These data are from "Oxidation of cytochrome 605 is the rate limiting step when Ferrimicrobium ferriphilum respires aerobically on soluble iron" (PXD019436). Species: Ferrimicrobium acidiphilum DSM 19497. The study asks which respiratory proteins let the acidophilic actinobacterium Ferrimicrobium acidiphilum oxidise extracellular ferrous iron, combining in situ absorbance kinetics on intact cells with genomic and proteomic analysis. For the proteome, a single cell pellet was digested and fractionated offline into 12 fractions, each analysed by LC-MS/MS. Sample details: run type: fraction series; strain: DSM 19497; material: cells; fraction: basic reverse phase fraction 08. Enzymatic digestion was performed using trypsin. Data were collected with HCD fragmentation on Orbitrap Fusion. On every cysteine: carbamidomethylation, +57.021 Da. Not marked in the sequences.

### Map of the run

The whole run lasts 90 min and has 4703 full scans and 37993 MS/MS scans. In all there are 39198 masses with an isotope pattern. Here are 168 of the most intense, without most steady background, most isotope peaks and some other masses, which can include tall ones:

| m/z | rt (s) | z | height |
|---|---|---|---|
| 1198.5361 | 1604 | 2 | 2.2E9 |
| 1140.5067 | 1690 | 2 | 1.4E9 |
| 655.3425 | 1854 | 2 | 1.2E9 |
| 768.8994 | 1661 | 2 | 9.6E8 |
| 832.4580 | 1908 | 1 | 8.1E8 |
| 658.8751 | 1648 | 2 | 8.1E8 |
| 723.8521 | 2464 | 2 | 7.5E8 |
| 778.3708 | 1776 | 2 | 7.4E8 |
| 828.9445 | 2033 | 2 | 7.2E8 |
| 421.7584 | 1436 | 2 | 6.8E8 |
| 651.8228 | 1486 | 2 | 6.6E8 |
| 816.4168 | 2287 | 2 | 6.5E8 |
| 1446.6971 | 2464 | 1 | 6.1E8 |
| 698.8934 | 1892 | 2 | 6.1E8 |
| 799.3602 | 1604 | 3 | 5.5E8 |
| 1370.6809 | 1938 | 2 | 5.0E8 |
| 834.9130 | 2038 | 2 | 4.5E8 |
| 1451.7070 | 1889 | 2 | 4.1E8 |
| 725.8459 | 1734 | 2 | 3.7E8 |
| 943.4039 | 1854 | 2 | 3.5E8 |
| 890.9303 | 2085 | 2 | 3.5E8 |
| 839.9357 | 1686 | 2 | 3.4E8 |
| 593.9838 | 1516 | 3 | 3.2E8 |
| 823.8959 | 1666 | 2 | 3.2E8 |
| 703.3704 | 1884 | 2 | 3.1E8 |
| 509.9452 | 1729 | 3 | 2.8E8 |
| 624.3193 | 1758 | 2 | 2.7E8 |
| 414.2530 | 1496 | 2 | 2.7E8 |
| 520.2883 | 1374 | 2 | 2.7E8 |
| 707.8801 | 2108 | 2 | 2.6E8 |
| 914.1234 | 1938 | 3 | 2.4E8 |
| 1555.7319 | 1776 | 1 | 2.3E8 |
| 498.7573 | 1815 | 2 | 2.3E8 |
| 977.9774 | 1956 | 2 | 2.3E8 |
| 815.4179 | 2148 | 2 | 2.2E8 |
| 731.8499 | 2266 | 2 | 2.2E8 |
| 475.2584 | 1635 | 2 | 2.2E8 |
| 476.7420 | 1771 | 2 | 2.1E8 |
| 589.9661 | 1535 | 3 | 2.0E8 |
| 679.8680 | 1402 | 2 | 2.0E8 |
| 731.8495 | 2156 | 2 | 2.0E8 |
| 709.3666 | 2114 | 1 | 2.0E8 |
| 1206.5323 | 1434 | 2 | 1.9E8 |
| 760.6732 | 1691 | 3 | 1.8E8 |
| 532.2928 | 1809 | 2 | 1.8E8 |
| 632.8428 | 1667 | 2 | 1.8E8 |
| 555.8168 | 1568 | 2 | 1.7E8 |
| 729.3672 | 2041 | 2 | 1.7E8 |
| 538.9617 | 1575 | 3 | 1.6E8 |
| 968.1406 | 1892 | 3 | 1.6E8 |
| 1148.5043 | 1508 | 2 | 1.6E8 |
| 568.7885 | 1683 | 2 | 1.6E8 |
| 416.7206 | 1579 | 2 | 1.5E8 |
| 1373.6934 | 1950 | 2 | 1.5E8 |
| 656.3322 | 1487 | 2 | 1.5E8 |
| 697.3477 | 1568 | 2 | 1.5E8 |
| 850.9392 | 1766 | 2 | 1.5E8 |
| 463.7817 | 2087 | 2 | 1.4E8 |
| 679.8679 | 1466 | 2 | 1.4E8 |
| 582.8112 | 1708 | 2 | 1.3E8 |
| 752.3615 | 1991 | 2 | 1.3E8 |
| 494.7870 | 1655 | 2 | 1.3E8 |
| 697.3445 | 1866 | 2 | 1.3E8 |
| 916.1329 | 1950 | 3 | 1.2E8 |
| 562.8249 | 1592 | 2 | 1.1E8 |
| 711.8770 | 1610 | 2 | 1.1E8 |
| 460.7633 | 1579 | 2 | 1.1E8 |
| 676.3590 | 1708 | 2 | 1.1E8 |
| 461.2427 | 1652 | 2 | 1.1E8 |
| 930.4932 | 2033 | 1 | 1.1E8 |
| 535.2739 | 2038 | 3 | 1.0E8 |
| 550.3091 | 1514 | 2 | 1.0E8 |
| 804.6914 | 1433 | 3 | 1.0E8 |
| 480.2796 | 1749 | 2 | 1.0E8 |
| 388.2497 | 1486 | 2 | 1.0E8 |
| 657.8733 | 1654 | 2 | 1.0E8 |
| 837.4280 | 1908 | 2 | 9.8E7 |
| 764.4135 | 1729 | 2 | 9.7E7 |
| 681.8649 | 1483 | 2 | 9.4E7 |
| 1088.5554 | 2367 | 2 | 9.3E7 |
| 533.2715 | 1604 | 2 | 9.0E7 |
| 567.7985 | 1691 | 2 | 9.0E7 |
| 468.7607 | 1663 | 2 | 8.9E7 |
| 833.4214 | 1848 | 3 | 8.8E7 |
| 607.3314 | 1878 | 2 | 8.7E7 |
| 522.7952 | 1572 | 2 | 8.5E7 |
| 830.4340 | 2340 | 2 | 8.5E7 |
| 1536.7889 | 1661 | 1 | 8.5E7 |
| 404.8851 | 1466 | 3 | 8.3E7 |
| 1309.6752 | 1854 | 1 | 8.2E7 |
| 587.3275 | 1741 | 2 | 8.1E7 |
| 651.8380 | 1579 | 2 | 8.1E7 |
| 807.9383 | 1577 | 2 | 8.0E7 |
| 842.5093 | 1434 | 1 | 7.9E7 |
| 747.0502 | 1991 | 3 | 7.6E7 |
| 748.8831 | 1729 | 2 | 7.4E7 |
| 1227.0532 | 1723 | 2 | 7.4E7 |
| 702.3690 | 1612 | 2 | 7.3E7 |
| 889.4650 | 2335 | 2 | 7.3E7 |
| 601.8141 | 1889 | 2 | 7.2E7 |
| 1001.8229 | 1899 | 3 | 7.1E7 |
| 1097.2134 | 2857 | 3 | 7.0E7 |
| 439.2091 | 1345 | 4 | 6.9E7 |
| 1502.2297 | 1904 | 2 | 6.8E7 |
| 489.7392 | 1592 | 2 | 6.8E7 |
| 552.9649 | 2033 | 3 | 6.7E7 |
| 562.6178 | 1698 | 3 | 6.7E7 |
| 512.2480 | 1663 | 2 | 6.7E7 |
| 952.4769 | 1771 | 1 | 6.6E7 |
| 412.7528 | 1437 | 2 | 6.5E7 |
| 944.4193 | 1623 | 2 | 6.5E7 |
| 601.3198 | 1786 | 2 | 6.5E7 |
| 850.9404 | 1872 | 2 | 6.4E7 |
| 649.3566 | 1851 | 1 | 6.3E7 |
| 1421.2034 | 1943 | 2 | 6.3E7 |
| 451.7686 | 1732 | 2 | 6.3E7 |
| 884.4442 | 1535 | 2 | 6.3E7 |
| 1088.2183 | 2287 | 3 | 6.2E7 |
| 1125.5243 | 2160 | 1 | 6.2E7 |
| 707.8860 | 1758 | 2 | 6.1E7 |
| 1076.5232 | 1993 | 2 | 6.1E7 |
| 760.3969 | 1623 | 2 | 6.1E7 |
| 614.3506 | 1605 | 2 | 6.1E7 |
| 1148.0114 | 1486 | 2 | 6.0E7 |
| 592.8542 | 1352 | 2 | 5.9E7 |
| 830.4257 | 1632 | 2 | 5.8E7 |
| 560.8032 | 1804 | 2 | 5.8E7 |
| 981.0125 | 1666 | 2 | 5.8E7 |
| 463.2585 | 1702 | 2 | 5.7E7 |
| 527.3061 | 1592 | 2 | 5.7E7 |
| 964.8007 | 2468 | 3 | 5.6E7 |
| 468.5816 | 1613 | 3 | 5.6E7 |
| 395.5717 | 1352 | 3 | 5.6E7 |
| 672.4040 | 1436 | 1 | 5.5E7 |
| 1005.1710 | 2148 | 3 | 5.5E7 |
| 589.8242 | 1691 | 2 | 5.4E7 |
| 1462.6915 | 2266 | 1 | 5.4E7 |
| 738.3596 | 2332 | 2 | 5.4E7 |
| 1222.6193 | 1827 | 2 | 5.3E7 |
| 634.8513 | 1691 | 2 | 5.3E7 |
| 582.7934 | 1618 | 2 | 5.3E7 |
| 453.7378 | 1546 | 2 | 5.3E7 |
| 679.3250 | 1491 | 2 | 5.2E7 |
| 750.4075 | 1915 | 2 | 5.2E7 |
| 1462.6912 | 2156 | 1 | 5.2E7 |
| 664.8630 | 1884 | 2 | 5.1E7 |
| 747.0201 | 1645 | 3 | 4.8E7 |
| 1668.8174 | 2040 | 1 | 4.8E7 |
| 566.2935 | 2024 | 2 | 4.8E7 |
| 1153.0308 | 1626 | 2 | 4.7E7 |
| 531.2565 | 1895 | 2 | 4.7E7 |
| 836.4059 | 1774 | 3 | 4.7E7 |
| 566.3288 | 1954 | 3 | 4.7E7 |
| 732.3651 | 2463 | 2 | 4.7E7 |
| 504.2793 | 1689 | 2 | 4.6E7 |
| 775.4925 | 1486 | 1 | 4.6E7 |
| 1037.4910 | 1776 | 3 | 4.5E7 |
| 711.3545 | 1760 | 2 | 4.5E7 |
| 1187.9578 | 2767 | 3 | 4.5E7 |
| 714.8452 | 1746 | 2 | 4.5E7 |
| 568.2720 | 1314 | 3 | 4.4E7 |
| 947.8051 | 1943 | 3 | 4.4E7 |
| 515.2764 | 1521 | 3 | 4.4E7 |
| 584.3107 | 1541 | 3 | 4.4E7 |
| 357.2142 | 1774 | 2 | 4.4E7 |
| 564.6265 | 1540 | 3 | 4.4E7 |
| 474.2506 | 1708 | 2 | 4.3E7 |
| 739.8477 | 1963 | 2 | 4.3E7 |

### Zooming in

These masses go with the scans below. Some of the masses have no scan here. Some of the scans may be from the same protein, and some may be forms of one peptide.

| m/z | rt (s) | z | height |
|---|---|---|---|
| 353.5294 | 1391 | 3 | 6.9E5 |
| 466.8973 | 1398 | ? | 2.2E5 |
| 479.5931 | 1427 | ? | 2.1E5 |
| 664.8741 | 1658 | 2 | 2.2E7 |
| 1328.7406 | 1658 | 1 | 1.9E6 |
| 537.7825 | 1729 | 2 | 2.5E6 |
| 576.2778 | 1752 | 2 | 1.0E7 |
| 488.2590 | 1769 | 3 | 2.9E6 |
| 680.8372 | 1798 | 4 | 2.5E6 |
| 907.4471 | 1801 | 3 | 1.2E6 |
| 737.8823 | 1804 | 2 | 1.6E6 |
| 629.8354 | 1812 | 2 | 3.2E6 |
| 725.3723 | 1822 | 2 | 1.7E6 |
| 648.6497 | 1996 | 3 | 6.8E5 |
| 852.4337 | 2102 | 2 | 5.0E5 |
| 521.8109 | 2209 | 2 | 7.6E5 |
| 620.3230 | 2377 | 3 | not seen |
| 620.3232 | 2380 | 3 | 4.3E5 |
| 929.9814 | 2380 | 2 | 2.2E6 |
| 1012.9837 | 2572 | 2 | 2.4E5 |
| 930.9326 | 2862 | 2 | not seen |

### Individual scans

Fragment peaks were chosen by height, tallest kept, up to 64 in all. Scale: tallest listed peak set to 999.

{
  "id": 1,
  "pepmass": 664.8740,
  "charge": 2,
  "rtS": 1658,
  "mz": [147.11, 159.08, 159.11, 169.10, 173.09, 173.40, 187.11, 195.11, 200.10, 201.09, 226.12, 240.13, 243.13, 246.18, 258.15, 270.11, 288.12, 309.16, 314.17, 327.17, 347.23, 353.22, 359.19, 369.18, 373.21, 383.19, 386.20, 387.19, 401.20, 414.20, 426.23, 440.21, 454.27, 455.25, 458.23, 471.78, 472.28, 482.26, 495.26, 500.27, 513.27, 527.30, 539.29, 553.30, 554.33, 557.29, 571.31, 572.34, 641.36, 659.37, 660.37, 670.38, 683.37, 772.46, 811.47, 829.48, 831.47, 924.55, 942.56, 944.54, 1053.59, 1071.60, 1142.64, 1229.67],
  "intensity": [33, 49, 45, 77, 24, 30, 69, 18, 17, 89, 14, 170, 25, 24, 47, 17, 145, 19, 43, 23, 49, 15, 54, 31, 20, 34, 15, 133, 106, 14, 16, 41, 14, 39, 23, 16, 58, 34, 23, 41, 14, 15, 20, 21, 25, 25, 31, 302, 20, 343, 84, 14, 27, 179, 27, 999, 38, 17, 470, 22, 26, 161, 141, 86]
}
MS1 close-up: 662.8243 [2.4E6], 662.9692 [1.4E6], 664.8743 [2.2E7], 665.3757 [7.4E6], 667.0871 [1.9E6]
Fragment ions: 147.11 (y1 +K), 246.18 (y2 +V), 347.23 (y3 +T), 572.34 (y5 +PQ), 659.37 (y6 +S), 772.46 (y7 +L), 829.48 (y8 +G), 942.56 (y9 +L), 471.78 (y9^2), 1071.60 (y10 +Q(deam)), 1142.64 (y11 +A), 1229.67 (y12 +S), 187.11 (b2 +VS), 258.15 (b3 +A), 387.19 (b4 +Q(deam)), 500.27 (b5 +L), 557.29 (b6 +G), 670.38 (b7 +L), 554.33 (y5-H2O), 641.36 (y6-H2O), 811.47 (y8-H2O), 924.55 (y9-H2O), 1053.59 (y10-H2O), 527.30 (y10-H2O^2), 169.10 (b2-H2O), 240.13 (b3-H2O), 369.18 (b4-H2O), 482.26 (b5-H2O), 539.29 (b6-H2O), 159.11 (a2), 359.19 (a4), 472.28 (a5), 159.08 (int(SA)), 173.09 (int(AQ(deam)-CO)), 201.09 (int(AQ(deam))), 226.12 (int(PQ)), 243.13 (int(Q(deam)L)), 270.11 (int(SAQ(deam)-H2O)), 288.12 (int(SAQ(deam))), 309.16 (int(PQT-H2O)), 314.17 (int(AQ(deam)L)), 327.17 (int(PQT)), 401.20 (int(SAQ(deam)L)), 414.20 (int(SPQT)), 426.23 (int(LSPQ))
Assignment: VSAQ(deam)LGLSPQTVK
ID confidence: confident
From: Uncharacterized protein (FEAC_24890, A0A0D8FRP0)

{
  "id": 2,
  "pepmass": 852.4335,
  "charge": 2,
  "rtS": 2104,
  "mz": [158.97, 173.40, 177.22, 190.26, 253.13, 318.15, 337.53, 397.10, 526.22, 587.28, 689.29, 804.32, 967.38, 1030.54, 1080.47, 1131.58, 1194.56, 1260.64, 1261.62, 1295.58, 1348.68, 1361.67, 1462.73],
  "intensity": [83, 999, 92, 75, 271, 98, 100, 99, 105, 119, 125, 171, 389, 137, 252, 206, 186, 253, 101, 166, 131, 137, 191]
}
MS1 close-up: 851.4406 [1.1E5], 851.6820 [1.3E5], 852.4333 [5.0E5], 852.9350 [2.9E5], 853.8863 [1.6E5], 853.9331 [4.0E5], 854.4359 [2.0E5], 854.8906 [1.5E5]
Fragment ions: 1030.54 (y8), 1131.58 (y9 +T), 1260.64 (y10 +E), 1361.67 (y11 +T), 1462.73 (y12 +T)
Assignment: AAVTTETAQDLLWER
ID confidence: fairly confident
From: TIGR04255 family protein (FEAC_19840, A0A0D8FTJ7)

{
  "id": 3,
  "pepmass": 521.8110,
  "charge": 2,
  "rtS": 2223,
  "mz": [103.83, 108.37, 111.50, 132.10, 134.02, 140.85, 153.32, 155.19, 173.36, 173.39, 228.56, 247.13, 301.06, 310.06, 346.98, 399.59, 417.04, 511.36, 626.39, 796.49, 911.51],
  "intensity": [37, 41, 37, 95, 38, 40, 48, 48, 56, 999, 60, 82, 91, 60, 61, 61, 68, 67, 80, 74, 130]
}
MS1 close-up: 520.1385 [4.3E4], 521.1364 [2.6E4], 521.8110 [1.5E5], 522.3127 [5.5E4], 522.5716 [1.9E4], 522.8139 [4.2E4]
Fragment ions: 132.10 (y1 +L), 247.13 (y2 +D), 511.36 (b5), 626.39 (b6 +D), 796.49 (b8 +VA), 911.51 (b9 +D)
Assignment: GKLVIDVADL
ID confidence: fairly confident
From: Zinc-type alcohol dehydrogenase-like protein (FEAC_15920, A0A0D8FTQ5)

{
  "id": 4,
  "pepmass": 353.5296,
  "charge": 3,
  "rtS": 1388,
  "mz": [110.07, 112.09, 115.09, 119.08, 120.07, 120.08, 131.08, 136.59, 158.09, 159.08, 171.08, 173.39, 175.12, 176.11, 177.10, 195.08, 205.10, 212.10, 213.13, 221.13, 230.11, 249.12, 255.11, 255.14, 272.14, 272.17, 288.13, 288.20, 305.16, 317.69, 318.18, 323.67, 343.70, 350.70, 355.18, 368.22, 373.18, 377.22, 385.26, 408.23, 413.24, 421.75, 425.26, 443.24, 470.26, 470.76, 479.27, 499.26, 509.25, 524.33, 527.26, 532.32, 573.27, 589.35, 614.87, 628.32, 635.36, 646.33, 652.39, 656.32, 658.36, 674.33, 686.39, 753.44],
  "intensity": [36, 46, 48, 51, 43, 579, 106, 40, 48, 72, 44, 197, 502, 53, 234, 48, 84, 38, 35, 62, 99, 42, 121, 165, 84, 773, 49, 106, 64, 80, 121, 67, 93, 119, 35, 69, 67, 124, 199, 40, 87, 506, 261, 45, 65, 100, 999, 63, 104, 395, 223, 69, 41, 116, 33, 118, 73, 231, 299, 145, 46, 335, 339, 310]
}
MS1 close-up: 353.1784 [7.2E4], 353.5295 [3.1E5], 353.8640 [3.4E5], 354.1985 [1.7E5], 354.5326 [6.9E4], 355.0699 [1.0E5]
Fragment ions: 175.12 (y1 +R), 288.20 (y2 +L), 425.26 (y3 +H), 213.13 (y3^2), 524.33 (y4 +V), 652.39 (y5 +Q), 753.44 (y6 +T), 377.22 (y6^2), 479.27 (y8^2 +GF), 159.08 (b2 +TG), 158.09 (y1-NH3), 408.23 (y3-NH3), 635.36 (y5-NH3), 318.18 (y5-NH3^2), 368.22 (y6-H2O^2), 470.26 (y8-H2O^2), 288.13 (b3-H2O), 131.08 (a2), 177.10 (int(GF-CO)), 205.10 (int(GF)), 212.10 (int(TQ-H2O)), 221.13 (int(FT-CO)), 230.11 (int(TQ)), 249.12 (int(FT)), 110.07 (imm. H), 112.09 (imm. R-NH3), 120.08 (imm. F)
Assignment: TGFTQVHLR
ID confidence: confident
From: Type I phosphodiesterase / nucleotide pyrophosphatase (FEAC_21070, A0A0D8FS77)

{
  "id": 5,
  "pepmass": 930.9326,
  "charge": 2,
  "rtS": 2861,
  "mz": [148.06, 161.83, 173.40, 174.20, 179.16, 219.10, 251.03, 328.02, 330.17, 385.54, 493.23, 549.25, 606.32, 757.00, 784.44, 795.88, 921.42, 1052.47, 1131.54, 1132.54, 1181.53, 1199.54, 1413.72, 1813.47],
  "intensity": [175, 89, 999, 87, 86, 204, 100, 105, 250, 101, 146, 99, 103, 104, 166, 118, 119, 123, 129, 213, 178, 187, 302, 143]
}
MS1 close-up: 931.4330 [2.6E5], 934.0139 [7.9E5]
Fragment ions: 148.06 (y1 +E), 219.10 (y2 +A), 549.25 (y6), 330.17 (b3 +TDL), 493.23 (b4 +Y), 606.32 (b5 +L), 921.42 (b8 +ADE), 1052.47 (b9 +M), 1199.54 (b10 +F), 1181.53 (b10-H2O)
Assignment: TDLYLADEMFITGTAAE
ID confidence: confident
From: Branched-chain-amino-acid aminotransferase (ilvE2, A0A0D8FYL4)

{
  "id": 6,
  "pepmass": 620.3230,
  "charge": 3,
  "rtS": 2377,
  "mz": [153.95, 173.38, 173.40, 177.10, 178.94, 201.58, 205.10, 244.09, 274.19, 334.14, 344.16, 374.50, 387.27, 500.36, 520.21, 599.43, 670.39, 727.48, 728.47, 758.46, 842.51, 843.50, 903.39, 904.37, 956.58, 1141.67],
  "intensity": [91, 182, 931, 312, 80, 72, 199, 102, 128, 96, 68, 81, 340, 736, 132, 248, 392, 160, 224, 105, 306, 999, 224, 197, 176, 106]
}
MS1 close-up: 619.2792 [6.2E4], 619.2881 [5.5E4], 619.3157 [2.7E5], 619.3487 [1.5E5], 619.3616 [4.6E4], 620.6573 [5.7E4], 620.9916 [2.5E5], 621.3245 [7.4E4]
Fragment ions: 274.19 (y2 +VR), 387.27 (y3 +L), 500.36 (y4 +I), 599.43 (y5 +V), 728.47 (y6 +Q(deam)), 843.50 (y7 +D), 956.58 (y8 +I), 1141.67 (y10 +NA), 670.39 (y12^2 +PT), 205.10 (b2 +GF), 334.14 (b3 +E), 520.21 (b5 +GE), 903.39 (b9), 177.10 (a2)
Assignment: GFEGEPTNAIDQ(deam)VILVR
ID confidence: confident
From: Cytochrome bc1 complex Rieske iron-sulfur subunit (aioB, A0A0D8FXA0)

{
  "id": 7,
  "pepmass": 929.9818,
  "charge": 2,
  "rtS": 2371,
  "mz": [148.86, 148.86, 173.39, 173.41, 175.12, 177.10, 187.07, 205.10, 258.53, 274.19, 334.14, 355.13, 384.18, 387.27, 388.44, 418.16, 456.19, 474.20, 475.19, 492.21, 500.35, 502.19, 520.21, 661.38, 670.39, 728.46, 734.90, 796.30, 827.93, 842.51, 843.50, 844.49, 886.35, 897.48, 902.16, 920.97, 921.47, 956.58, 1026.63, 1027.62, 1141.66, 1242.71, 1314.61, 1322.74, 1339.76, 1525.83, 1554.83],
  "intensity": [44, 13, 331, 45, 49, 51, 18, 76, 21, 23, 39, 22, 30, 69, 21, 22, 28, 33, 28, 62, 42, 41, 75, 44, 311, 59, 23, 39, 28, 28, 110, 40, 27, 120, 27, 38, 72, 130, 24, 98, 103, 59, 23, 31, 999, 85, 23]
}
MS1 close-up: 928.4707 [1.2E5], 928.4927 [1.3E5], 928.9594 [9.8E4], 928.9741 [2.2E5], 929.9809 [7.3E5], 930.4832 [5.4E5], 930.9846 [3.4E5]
Same neutral mass as scan 6, at another charge and at about the same time. Shared peaks include scan 6's y2, y3, y4, y6, y7, y8, y10 and y12^2.
Fragment ions: 175.12 (y1 +R), 274.19 (y2 +V), 387.27 (y3 +L), 500.35 (y4 +I), 728.46 (y6 +Q(deam)V), 843.50 (y7 +D), 956.58 (y8 +I), 1027.62 (y9 +A), 1141.66 (y10 +N), 1242.71 (y11 +T), 1339.76 (y12 +P), 670.39 (y12^2), 734.90 (y13^2 +E), 1525.83 (y14 +G), 827.93 (y15^2 +E), 205.10 (b2 +GF), 334.14 (b3 +E), 520.21 (b5 +GE), 1322.74 (y12-NH3), 661.38 (y12-H2O^2), 502.19 (b5-H2O), 886.35 (b9-NH3), 177.10 (a2), 492.21 (a5), 920.97 (p-H2O^2), 921.47 (p-NH3^2), 187.07 (int(EG))
Assignment: GFEGEPTNAIDQ(deam)VILVR
ID confidence: confident
From: Cytochrome bc1 complex Rieske iron-sulfur subunit (aioB, A0A0D8FXA0)

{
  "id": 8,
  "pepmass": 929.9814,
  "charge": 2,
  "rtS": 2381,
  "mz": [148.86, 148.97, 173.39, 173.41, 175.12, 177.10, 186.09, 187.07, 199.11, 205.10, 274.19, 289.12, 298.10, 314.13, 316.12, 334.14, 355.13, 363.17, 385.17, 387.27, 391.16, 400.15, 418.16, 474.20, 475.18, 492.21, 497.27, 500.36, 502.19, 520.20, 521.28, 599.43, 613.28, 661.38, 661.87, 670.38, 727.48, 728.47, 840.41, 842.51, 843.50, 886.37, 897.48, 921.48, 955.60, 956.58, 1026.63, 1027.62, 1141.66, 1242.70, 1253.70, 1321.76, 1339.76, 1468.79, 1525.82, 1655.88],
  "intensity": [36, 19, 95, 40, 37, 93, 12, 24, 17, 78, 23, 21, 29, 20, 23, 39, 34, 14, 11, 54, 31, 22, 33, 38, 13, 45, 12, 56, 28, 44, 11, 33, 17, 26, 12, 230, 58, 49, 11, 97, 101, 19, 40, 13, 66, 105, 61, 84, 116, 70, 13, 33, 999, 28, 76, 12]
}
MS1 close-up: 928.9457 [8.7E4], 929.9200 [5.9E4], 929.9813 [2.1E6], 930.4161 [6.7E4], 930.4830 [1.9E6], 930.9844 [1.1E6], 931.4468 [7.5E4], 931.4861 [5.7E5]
Same precursor as scan 7 and at about the same time. A modification may sit on another residue here, which would move the fragments between the two sites. Shared peaks include that scan's y2, y3, y4, y10, y11, y12, y12^2 and y14.
Fragment ions: 175.12 (y1 +R), 274.19 (y2 +V), 387.27 (y3 +L), 500.36 (y4 +I), 599.43 (y5 +V), 727.48 (y6 +Q), 842.51 (y7 +D), 955.60 (y8 +I), 1026.63 (y9 +A), 1141.66 (y10 +N(deam)), 1242.70 (y11 +T), 1339.76 (y12 +P), 670.38 (y12^2), 1468.79 (y13 +E), 1525.82 (y14 +G), 205.10 (b2 +GF), 334.14 (b3 +E), 391.16 (b4 +G), 520.20 (b5 +E), 1321.76 (y12-H2O), 661.38 (y12-H2O^2), 661.87 (y12-NH3^2), 502.19 (b5-H2O), 886.37 (b9-H2O), 177.10 (a2), 363.17 (a4), 492.21 (a5), 187.07 (int(EG)), 199.11 (int(PT)), 298.10 (int(EGE-H2O)), 314.13 (int(PTN(deam))), 316.12 (int(EGE)), 385.17 (int(GEPT)), 613.28 (int(PTN(deam)AID))
Assignment: GFEGEPTN(deam)AIDQVILVR
ID confidence: leaning
Competing matches: GFEGEPTNAIDQ(deam)VILVR, doubtful
The site of the modification is ambiguous.
From: Cytochrome bc1 complex Rieske iron-sulfur subunit (aioB, A0A0D8FXA0)

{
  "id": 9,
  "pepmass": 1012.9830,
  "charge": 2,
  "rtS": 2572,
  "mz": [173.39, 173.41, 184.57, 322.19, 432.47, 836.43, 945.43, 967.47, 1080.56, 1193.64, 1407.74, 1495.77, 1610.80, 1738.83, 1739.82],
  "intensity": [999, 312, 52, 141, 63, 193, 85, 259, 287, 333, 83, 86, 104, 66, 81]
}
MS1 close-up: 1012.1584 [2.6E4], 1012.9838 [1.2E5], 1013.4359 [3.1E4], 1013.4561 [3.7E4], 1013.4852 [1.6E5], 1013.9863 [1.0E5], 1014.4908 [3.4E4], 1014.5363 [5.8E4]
Fragment ions: 322.19 (y2 +FR), 836.43 (y8), 967.47 (y9 +M), 1080.56 (y10 +I), 1193.64 (y11 +L), 1407.74 (y13 +DV), 1738.83 (y16 +EDS), 945.43 (b9), 1739.82 (y16 13C)
Assignment: SAQEDSDVLIMSAAVADFR
ID confidence: fairly confident
From: Coenzyme A biosynthesis bifunctional protein CoaBC (coaBC, A0A0D8FTT0)

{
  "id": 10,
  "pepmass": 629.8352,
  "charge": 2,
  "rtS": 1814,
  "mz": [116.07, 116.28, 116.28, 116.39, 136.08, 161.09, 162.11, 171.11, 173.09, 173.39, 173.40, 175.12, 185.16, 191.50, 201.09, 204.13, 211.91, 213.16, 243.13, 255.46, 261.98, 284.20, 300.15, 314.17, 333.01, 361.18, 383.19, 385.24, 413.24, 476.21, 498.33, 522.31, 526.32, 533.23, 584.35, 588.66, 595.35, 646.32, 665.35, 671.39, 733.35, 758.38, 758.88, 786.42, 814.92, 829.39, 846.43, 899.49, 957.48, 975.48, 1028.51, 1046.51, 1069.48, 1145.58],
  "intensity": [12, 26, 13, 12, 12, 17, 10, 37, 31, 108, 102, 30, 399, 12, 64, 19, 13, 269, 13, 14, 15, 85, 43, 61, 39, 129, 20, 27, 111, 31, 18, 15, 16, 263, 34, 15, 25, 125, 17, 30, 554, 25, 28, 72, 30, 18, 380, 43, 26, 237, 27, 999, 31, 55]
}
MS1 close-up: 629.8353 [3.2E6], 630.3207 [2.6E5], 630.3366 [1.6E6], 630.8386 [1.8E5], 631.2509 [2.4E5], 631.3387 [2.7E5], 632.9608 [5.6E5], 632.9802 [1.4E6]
Fragment ions: 175.12 (y1 +R), 361.18 (y3 +GE), 476.21 (y4 +D), 533.23 (y5 +G), 646.32 (y6 +L), 733.35 (y7 +S), 846.43 (y8 +L), 975.48 (y9 +E), 1046.51 (y10 +A), 1145.58 (y11 +V), 213.16 (b2 +LV), 284.20 (b3 +A), 413.24 (b4 +E), 526.32 (b5 +L), 1028.51 (y10-H2O), 595.35 (b6-H2O), 185.16 (a2), 385.24 (a4), 171.11 (int(VA)), 173.09 (int(AE-CO)), 201.09 (int(AE)), 243.13 (int(EL)), 300.15 (int(VAE)), 314.17 (int(AEL))
Assignment: LVAELSLGDGER
ID confidence: confident
From: PTS-dependent dihydroxyacetone kinase, dihydroxyacetone-binding subunit DhaK (dhaK, A0A0D8FPZ4)

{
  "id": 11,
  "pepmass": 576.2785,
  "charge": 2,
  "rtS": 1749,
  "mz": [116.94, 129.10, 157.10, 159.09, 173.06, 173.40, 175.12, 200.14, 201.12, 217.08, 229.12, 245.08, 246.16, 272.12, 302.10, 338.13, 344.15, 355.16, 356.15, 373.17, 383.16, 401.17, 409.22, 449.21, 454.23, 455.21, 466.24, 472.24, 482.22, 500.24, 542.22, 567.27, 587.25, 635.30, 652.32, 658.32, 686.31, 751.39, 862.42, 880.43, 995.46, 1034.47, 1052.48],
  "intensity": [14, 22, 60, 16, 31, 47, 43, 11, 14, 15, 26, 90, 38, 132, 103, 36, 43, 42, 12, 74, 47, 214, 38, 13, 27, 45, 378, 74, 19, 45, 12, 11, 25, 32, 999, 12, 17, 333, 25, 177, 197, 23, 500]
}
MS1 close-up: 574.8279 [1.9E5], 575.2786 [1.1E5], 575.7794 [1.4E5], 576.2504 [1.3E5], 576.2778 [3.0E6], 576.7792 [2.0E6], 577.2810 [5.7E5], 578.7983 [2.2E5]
Fragment ions: 175.12 (y1 +R), 246.16 (y2 +A), 409.22 (y3 +Y), 466.24 (y4 +G), 652.32 (y5 +W), 751.39 (y6 +V), 880.43 (y7 +E), 995.46 (y8 +D), 1052.48 (y9 +G), 157.10 (b2 +VG), 272.12 (b3 +D), 401.17 (b4 +E), 500.24 (b5 +V), 686.31 (b6 +W), 449.21 (y4-NH3), 635.30 (y5-NH3), 862.42 (y7-H2O), 1034.47 (y9-H2O), 383.16 (b4-H2O), 482.22 (b5-H2O), 129.10 (a2), 373.17 (a4), 472.24 (a5), 658.32 (a6), 567.27 (p-H2O^2), 173.06 (int(GD)), 201.12 (int(EV-CO)), 217.08 (int(DE-CO)), 229.12 (int(EV)), 245.08 (int(DE)), 302.10 (int(GDE)), 344.15 (int(DEV)), 159.09 (imm. W)
Assignment: VGDEVWGYAR
ID confidence: confident
From: Zinc-type alcohol dehydrogenase-like protein (FEAC_15920, A0A0D8FTQ5)

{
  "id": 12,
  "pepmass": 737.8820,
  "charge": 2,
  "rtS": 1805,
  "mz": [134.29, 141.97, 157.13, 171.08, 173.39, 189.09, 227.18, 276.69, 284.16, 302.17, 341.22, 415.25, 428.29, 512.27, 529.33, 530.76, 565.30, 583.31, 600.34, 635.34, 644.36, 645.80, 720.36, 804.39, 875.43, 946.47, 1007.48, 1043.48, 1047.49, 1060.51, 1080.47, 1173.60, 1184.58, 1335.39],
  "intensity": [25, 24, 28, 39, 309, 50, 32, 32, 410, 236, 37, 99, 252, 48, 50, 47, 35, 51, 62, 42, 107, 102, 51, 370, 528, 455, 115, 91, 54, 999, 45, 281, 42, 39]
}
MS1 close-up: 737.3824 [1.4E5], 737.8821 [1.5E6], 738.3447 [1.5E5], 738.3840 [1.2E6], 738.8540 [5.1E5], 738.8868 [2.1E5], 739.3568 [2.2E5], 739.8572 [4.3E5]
Fragment ions: 428.29 (y4), 644.36 (y6 +DT), 804.39 (y7 +C), 875.43 (y8 +A), 946.47 (y9 +A), 1060.51 (y10 +N), 530.76 (y10^2), 1173.60 (y11 +L), 189.09 (b2 +ST), 302.17 (b3 +L), 415.25 (b4 +L), 600.34 (b6 +NA), 1043.48 (y10-NH3), 171.08 (b2-H2O), 284.16 (b3-H2O), 512.27 (b5-NH3), 583.31 (b6-NH3), 227.18 (int(LL)), 341.22 (int(LLN))
Assignment: STLLNAACDTPALK
ID confidence: confident
From: PTS-dependent dihydroxyacetone kinase, dihydroxyacetone-binding subunit DhaK (dhaK, A0A0D8FPZ4)

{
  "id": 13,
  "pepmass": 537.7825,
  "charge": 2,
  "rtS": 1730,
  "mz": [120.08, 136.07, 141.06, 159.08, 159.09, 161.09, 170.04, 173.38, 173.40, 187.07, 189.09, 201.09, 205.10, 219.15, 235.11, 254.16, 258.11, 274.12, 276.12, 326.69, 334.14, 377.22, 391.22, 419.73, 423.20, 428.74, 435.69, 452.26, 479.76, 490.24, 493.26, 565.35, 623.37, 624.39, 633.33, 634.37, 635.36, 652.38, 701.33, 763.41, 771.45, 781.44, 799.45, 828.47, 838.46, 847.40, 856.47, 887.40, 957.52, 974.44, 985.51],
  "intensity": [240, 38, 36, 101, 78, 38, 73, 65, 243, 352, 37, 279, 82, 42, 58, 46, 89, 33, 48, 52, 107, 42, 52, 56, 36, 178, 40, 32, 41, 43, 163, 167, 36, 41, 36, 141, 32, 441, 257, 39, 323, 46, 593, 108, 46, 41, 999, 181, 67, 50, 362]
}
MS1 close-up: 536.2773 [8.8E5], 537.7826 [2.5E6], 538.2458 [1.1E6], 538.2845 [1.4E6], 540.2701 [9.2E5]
Fragment ions: 276.12 (y3 +GEA), 423.20 (y4 +F), 254.16 (b2 +RP), 452.26 (b4 +PT), 565.35 (b5 +L), 652.38 (b6 +S), 326.69 (b6^2), 799.45 (b7 +F), 856.47 (b8 +G), 428.74 (b8^2), 985.51 (b9 +E), 493.26 (b9^2), 201.09 (y2-H2O), 258.11 (y3-H2O), 634.37 (b6-H2O), 635.36 (b6-NH3), 781.44 (b7-H2O), 391.22 (b7-H2O^2), 838.46 (b8-H2O), 419.73 (b8-H2O^2), 624.39 (a6), 771.45 (a7), 828.47 (a8), 159.08 (int(GE-CO)), 187.07 (int(GE)), 205.10 (int(FG)), 235.11 (int(SF)), 334.14 (int(FGE)), 120.08 (imm. F)
Assignment: RPPTLSFGEA
ID confidence: confident
From: Zinc-type alcohol dehydrogenase-like protein (FEAC_15920, A0A0D8FTQ5)

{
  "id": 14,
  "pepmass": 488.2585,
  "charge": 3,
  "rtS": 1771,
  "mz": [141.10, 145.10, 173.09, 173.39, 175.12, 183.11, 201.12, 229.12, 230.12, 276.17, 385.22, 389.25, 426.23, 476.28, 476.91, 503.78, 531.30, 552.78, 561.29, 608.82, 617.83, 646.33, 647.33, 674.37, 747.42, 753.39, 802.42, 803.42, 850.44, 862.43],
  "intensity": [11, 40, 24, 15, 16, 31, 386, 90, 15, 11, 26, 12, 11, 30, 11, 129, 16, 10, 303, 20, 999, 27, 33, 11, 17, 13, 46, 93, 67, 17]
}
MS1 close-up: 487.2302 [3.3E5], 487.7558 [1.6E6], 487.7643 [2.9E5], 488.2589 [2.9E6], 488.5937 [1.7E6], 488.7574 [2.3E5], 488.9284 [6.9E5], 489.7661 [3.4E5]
Fragment ions: 175.12 (y1 +R), 276.17 (y2 +T), 389.25 (y3 +L), 476.28 (y4 +S), 753.39 (y7 +GGY), 850.44 (y8 +P), 503.78 (y9^2 +R), 561.29 (y10^2 +D), 617.83 (y11^2 +L), 674.37 (y12^2 +L), 229.12 (b2 +DL), 552.78 (y10-NH3^2), 608.82 (y11-H2O^2), 201.12 (a2), 385.22 (int(LDR))
Assignment: DLLDRPGGYSLTR
ID confidence: confident
From: Uncharacterized protein (FEAC_14840, A0A0D8FWP8)

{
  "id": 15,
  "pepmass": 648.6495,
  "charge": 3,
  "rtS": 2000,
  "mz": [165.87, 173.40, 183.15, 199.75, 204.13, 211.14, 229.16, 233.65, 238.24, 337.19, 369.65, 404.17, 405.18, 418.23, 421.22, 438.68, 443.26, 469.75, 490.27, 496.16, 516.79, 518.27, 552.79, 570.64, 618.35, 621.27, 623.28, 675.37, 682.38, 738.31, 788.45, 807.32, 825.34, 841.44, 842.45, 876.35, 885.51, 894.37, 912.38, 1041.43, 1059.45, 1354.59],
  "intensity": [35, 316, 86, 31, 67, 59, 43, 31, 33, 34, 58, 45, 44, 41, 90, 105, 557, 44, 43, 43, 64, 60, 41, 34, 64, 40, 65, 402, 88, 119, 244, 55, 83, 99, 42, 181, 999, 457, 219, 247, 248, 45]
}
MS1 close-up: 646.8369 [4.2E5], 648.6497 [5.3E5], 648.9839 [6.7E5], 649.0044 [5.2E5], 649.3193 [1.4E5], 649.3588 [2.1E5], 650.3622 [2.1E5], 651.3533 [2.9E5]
Fragment ions: 204.13 (y2 +GK), 418.23 (y4 +VD), 618.35 (y6 +SI), 675.37 (y7 +G), 788.45 (y8 +L), 885.51 (y9 +P), 443.26 (y9^2), 516.79 (y10^2 +F), 623.28 (b6), 738.31 (b7 +D), 369.65 (b7^2), 825.34 (b8 +S), 912.38 (b9 +S), 1059.45 (b10 +F), 807.32 (b8-H2O), 404.17 (b8-H2O^2), 894.37 (b9-H2O), 1041.43 (b10-H2O), 183.15 (int(PL-CO)), 211.14 (int(PL))
Assignment: AHVDEADSSFPLGSIVDGK
ID confidence: confident
From: methionyl-tRNA formyltransferase (fmt, A0A0D8FVR1)

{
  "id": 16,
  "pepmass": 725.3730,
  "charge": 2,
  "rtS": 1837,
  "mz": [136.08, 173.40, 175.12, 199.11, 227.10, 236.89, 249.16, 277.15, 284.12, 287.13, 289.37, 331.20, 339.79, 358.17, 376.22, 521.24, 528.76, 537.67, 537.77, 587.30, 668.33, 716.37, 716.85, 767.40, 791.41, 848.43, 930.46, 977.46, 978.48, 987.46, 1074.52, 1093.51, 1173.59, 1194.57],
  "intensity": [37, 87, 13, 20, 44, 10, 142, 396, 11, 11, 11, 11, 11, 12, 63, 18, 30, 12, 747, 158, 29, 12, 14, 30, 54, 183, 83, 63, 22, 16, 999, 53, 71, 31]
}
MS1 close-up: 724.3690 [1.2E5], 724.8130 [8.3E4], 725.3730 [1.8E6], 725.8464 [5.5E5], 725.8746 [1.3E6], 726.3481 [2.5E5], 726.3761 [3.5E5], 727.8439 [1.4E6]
Fragment ions: 175.12 (y1 +R), 791.41 (y6), 848.43 (y7 +G), 977.46 (y8 +Q(deam)), 1074.52 (y9 +P), 537.77 (y9^2), 1173.59 (y10 +V), 587.30 (y10^2), 277.15 (b2 +YL), 376.22 (b3 +V), 287.13 (y2-NH3), 528.76 (y9-H2O^2), 249.16 (a2), 716.37 (p-H2O^2), 199.11 (int(PQ(deam)-CO)), 227.10 (int(PQ(deam))), 284.12 (int(PQ(deam)G)), 136.08 (imm. Y)
Assignment: YLVPQ(deam)GPYVQER
ID confidence: confident
From: Cytochrome bc1 complex Rieske iron-sulfur subunit (aioB, A0A0D8FXA0)

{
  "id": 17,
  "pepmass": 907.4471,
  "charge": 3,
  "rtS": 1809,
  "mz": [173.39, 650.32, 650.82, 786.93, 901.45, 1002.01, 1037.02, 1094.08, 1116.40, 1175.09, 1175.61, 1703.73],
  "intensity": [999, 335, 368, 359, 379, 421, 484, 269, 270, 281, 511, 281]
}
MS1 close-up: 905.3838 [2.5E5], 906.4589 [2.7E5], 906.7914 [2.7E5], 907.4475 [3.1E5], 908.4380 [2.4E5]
Fragment ions: 901.45 (y17^2), 1037.02 (y20^2 +ASL), 1175.09 (y22^2 +YL)
Assignment: NQEYLASLGANPIDHSVDHQEALAK
ID confidence: tentative
From: Zinc-type alcohol dehydrogenase-like protein (FEAC_15920, A0A0D8FTQ5), if the peptide is right

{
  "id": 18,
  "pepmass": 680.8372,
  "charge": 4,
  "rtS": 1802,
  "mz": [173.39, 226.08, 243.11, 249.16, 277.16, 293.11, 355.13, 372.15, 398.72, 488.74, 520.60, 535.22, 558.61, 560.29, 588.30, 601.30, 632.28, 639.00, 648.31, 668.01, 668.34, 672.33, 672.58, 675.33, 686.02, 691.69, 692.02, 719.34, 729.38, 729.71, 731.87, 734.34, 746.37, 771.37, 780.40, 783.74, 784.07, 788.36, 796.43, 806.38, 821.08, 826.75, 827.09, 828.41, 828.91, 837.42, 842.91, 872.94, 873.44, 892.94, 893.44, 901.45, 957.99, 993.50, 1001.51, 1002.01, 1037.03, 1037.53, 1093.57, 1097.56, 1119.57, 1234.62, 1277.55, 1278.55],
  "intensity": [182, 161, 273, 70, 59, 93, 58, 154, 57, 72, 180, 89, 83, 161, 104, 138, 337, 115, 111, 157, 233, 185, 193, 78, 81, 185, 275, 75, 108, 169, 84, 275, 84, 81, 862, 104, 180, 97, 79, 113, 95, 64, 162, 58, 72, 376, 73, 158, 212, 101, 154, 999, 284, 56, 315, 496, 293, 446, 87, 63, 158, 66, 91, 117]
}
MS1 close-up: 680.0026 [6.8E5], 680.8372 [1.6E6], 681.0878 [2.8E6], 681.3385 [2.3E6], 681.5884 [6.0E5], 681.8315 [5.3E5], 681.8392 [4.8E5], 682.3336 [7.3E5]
Fragment ions: 796.43 (y7), 398.72 (y7^2), 1097.56 (y10 +SVD), 1234.62 (y11 +H), 675.33 (y12^2 +D), 731.87 (y13^2 +I), 780.40 (y14^2 +P), 520.60 (y14^3), 837.42 (y15^2 +N), 558.61 (y15^3), 872.94 (y16^2 +A), 901.45 (y17^2 +G), 601.30 (y17^3), 957.99 (y18^2 +L), 639.00 (y18^3), 1001.51 (y19^2 +S), 668.01 (y19^3), 1037.03 (y20^2 +A), 691.69 (y20^3), 1093.57 (y21^2 +L), 729.38 (y21^3), 783.74 (y22^3 +Y), 826.75 (y23^3 +E), 243.11 (b2 +NQ), 372.15 (b3 +E), 535.22 (b4 +Y), 719.34 (b6 +LA), 806.38 (b7 +S), 893.44 (y8-H2O), 993.50 (y9-NH3), 828.41 (y15-H2O^2), 828.91 (y15-NH3^2), 892.94 (y17-NH3^2), 226.08 (b2-NH3), 355.13 (b3-NH3), 788.36 (b7-H2O), 249.16 (int(YL-CO)), 277.16 (int(YL)), 293.11 (int(EY)), 692.02 (y20^3 13C), 729.71 (y21^3 13C), 784.07 (y22^3 13C), 827.09 (y23^3 13C), 873.44 (y16^2 13C), 1002.01 (y19^2 13C), 1037.53 (y20^2 13C)
Assignment: NQEYLASLGANPIDHSVDHQEALAK
ID confidence: confident
From: Zinc-type alcohol dehydrogenase-like protein (FEAC_15920, A0A0D8FTQ5)

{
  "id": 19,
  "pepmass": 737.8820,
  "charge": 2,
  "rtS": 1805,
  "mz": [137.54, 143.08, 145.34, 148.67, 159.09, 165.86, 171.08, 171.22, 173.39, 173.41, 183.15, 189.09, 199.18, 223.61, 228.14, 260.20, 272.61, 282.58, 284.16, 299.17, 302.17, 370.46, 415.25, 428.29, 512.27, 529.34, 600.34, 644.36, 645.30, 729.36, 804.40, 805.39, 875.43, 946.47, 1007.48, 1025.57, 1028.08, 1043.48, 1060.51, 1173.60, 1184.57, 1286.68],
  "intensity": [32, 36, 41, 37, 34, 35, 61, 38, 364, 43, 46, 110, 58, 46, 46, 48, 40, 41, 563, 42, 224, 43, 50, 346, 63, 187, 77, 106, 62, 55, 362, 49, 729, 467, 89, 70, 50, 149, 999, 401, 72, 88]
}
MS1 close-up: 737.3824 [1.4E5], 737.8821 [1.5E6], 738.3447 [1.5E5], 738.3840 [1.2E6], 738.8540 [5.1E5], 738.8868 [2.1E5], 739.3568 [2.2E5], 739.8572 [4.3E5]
Same precursor as scan 12 and at about the same time. Recurring here: that scan's b6, y4, y6, y7, y8, y9, y10 and y11.
Fragment ions: 260.20 (y2 +LK), 428.29 (y4 +PA), 529.34 (y5 +T), 644.36 (y6 +D), 804.40 (y7 +C), 875.43 (y8 +A), 946.47 (y9 +A), 1060.51 (y10 +N), 1173.60 (y11 +L), 1286.68 (y12 +L), 189.09 (b2 +ST), 302.17 (b3 +L), 415.25 (b4 +L), 600.34 (b6 +NA), 1043.48 (y10-NH3), 171.08 (b2-H2O), 284.16 (b3-H2O), 512.27 (b5-NH3), 143.08 (int(AA)), 228.14 (int(LN))
Assignment: STLLNAACDTPALK
ID confidence: confident
From: PTS-dependent dihydroxyacetone kinase, dihydroxyacetone-binding subunit DhaK (dhaK, A0A0D8FPZ4)

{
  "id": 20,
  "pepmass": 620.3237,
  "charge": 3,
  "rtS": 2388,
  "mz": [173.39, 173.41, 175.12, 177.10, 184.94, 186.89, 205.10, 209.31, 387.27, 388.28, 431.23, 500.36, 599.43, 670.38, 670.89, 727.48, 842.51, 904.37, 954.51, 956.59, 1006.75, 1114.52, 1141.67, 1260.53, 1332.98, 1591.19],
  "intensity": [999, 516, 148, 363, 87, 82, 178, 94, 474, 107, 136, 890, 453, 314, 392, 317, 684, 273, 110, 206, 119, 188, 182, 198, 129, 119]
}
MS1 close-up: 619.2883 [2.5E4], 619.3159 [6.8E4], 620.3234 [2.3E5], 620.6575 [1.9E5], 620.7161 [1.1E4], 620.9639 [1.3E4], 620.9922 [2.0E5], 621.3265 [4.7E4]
The same neutral mass as scan 7, in a different charge state and at about the same time. A modification may sit on another residue here, which would move the fragments between the two sites. Recurring here: that scan's b2, y1, y3, y4, y10 and y12^2.
Fragment ions: 175.12 (y1 +R), 387.27 (y3 +LV), 500.36 (y4 +I), 599.43 (y5 +V), 727.48 (y6 +Q), 842.51 (y7 +D), 1141.67 (y10 +N(deam)AI), 670.38 (y12^2 +PT), 205.10 (b2 +GF), 904.37 (b9), 1260.53 (b12 +IDQ), 177.10 (a2), 670.89 (y12^2 13C)
Assignment: GFEGEPTN(deam)AIDQVILVR
ID confidence: confident
From: Cytochrome bc1 complex Rieske iron-sulfur subunit (aioB, A0A0D8FXA0)

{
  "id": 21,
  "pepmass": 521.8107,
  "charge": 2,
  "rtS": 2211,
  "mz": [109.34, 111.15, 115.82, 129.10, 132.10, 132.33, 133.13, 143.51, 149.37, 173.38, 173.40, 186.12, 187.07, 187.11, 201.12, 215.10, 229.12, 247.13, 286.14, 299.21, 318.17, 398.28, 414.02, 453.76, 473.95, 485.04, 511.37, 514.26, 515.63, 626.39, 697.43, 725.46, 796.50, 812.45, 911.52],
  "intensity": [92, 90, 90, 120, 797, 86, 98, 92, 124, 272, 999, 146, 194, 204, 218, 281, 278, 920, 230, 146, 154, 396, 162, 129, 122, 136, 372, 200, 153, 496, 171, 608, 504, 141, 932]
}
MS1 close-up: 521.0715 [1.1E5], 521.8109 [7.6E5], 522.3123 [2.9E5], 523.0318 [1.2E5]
Same precursor as scan 3 and at about the same time. The peaks in common include that scan's b5, b6, b8, b9, y1 and y2.
Fragment ions: 132.10 (y1 +L), 247.13 (y2 +D), 318.17 (y3 +A), 186.12 (b2 +GK), 299.21 (b3 +L), 398.28 (b4 +V), 511.37 (b5 +I), 626.39 (b6 +D), 725.46 (b7 +V), 796.50 (b8 +A), 911.52 (b9 +D), 229.12 (y2-H2O), 514.26 (y5-H2O), 187.07 (int(AD)), 187.11 (int(DV-CO)), 215.10 (int(DV)), 286.14 (int(DVA))
Assignment: GKLVIDVADL
ID confidence: confident
From: Zinc-type alcohol dehydrogenase-like protein (FEAC_15920, A0A0D8FTQ5)

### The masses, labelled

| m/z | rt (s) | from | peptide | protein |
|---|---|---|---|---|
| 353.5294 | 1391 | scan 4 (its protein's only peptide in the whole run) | TGFTQVHLR | Type I phosphodiesterase / nucleotide pyrophosphatase (A0A0D8FS77) (rests on one peptide) |
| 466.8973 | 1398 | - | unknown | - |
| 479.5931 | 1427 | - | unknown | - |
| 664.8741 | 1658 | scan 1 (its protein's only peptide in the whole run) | VSAQ(deam)LGLSPQTVK | Uncharacterized protein (A0A0D8FRP0) (rests on one peptide) |
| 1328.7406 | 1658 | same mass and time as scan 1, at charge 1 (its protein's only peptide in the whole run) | VSAQ(deam)LGLSPQTVK | Uncharacterized protein (A0A0D8FRP0) (rests on one peptide) |
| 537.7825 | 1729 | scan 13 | RPPTLSFGEA | Zinc-type alcohol dehydrogenase-like protein (A0A0D8FTQ5) |
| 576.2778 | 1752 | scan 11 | VGDEVWGYAR | Zinc-type alcohol dehydrogenase-like protein (A0A0D8FTQ5) |
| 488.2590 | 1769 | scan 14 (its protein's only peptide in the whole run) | DLLDRPGGYSLTR | Uncharacterized protein (A0A0D8FWP8) (rests on one peptide) |
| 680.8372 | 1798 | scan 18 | NQEYLASLGANPIDHSVDHQEALAK | Zinc-type alcohol dehydrogenase-like protein (A0A0D8FTQ5) |
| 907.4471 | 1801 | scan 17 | NQEYLASLGANPIDHSVDHQEALAK (uncertain) | Zinc-type alcohol dehydrogenase-like protein (A0A0D8FTQ5), if the peptide is right |
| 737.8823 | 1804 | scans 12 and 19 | STLLNAACDTPALK | dhaK |
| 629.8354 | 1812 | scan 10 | LVAELSLGDGER | dhaK |
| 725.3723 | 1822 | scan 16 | YLVPQ(deam)GPYVQER | aioB |
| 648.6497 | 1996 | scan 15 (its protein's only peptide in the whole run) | AHVDEADSSFPLGSIVDGK | fmt (rests on one peptide) |
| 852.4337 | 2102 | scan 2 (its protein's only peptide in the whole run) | AAVTTETAQDLLWER | TIGR04255 family protein (A0A0D8FTJ7) (rests on one peptide) |
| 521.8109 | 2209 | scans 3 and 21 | GKLVIDVADL | Zinc-type alcohol dehydrogenase-like protein (A0A0D8FTQ5) |
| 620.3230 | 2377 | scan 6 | GFEGEPTNAIDQ(deam)VILVR | aioB |
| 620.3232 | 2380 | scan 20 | GFEGEPTN(deam)AIDQVILVR | aioB |
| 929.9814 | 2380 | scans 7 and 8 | GFEGEPTNAIDQ(deam)VILVR | aioB |
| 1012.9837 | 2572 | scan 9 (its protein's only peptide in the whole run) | SAQEDSDVLIMSAAVADFR | coaBC (rests on one peptide) |
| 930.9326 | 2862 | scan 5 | TDLYLADEMFITGTAAE | ilvE2 |

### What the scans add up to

- Scans 3, 11, 13, 18 and 21: 4 peptides of Zinc-type alcohol dehydrogenase-like protein (FEAC_15920, A0A0D8FTQ5). These scans cover residues 83-92, 115-124, 182-206 and 298-307 of its 307 residues. Scan 17 may belong here too.
- Scans 6, 7, 8, 16 and 20: 2 peptides of Cytochrome bc1 complex Rieske iron-sulfur subunit (aioB, A0A0D8FXA0). These scans cover residues 72-83 and 180-196 of its 298 residues.
- Scans 10, 12 and 19: 2 peptides of PTS-dependent dihydroxyacetone kinase, dihydroxyacetone-binding subunit DhaK (dhaK, A0A0D8FPZ4). These scans cover residues 243-254 and 317-330 of its 334 residues.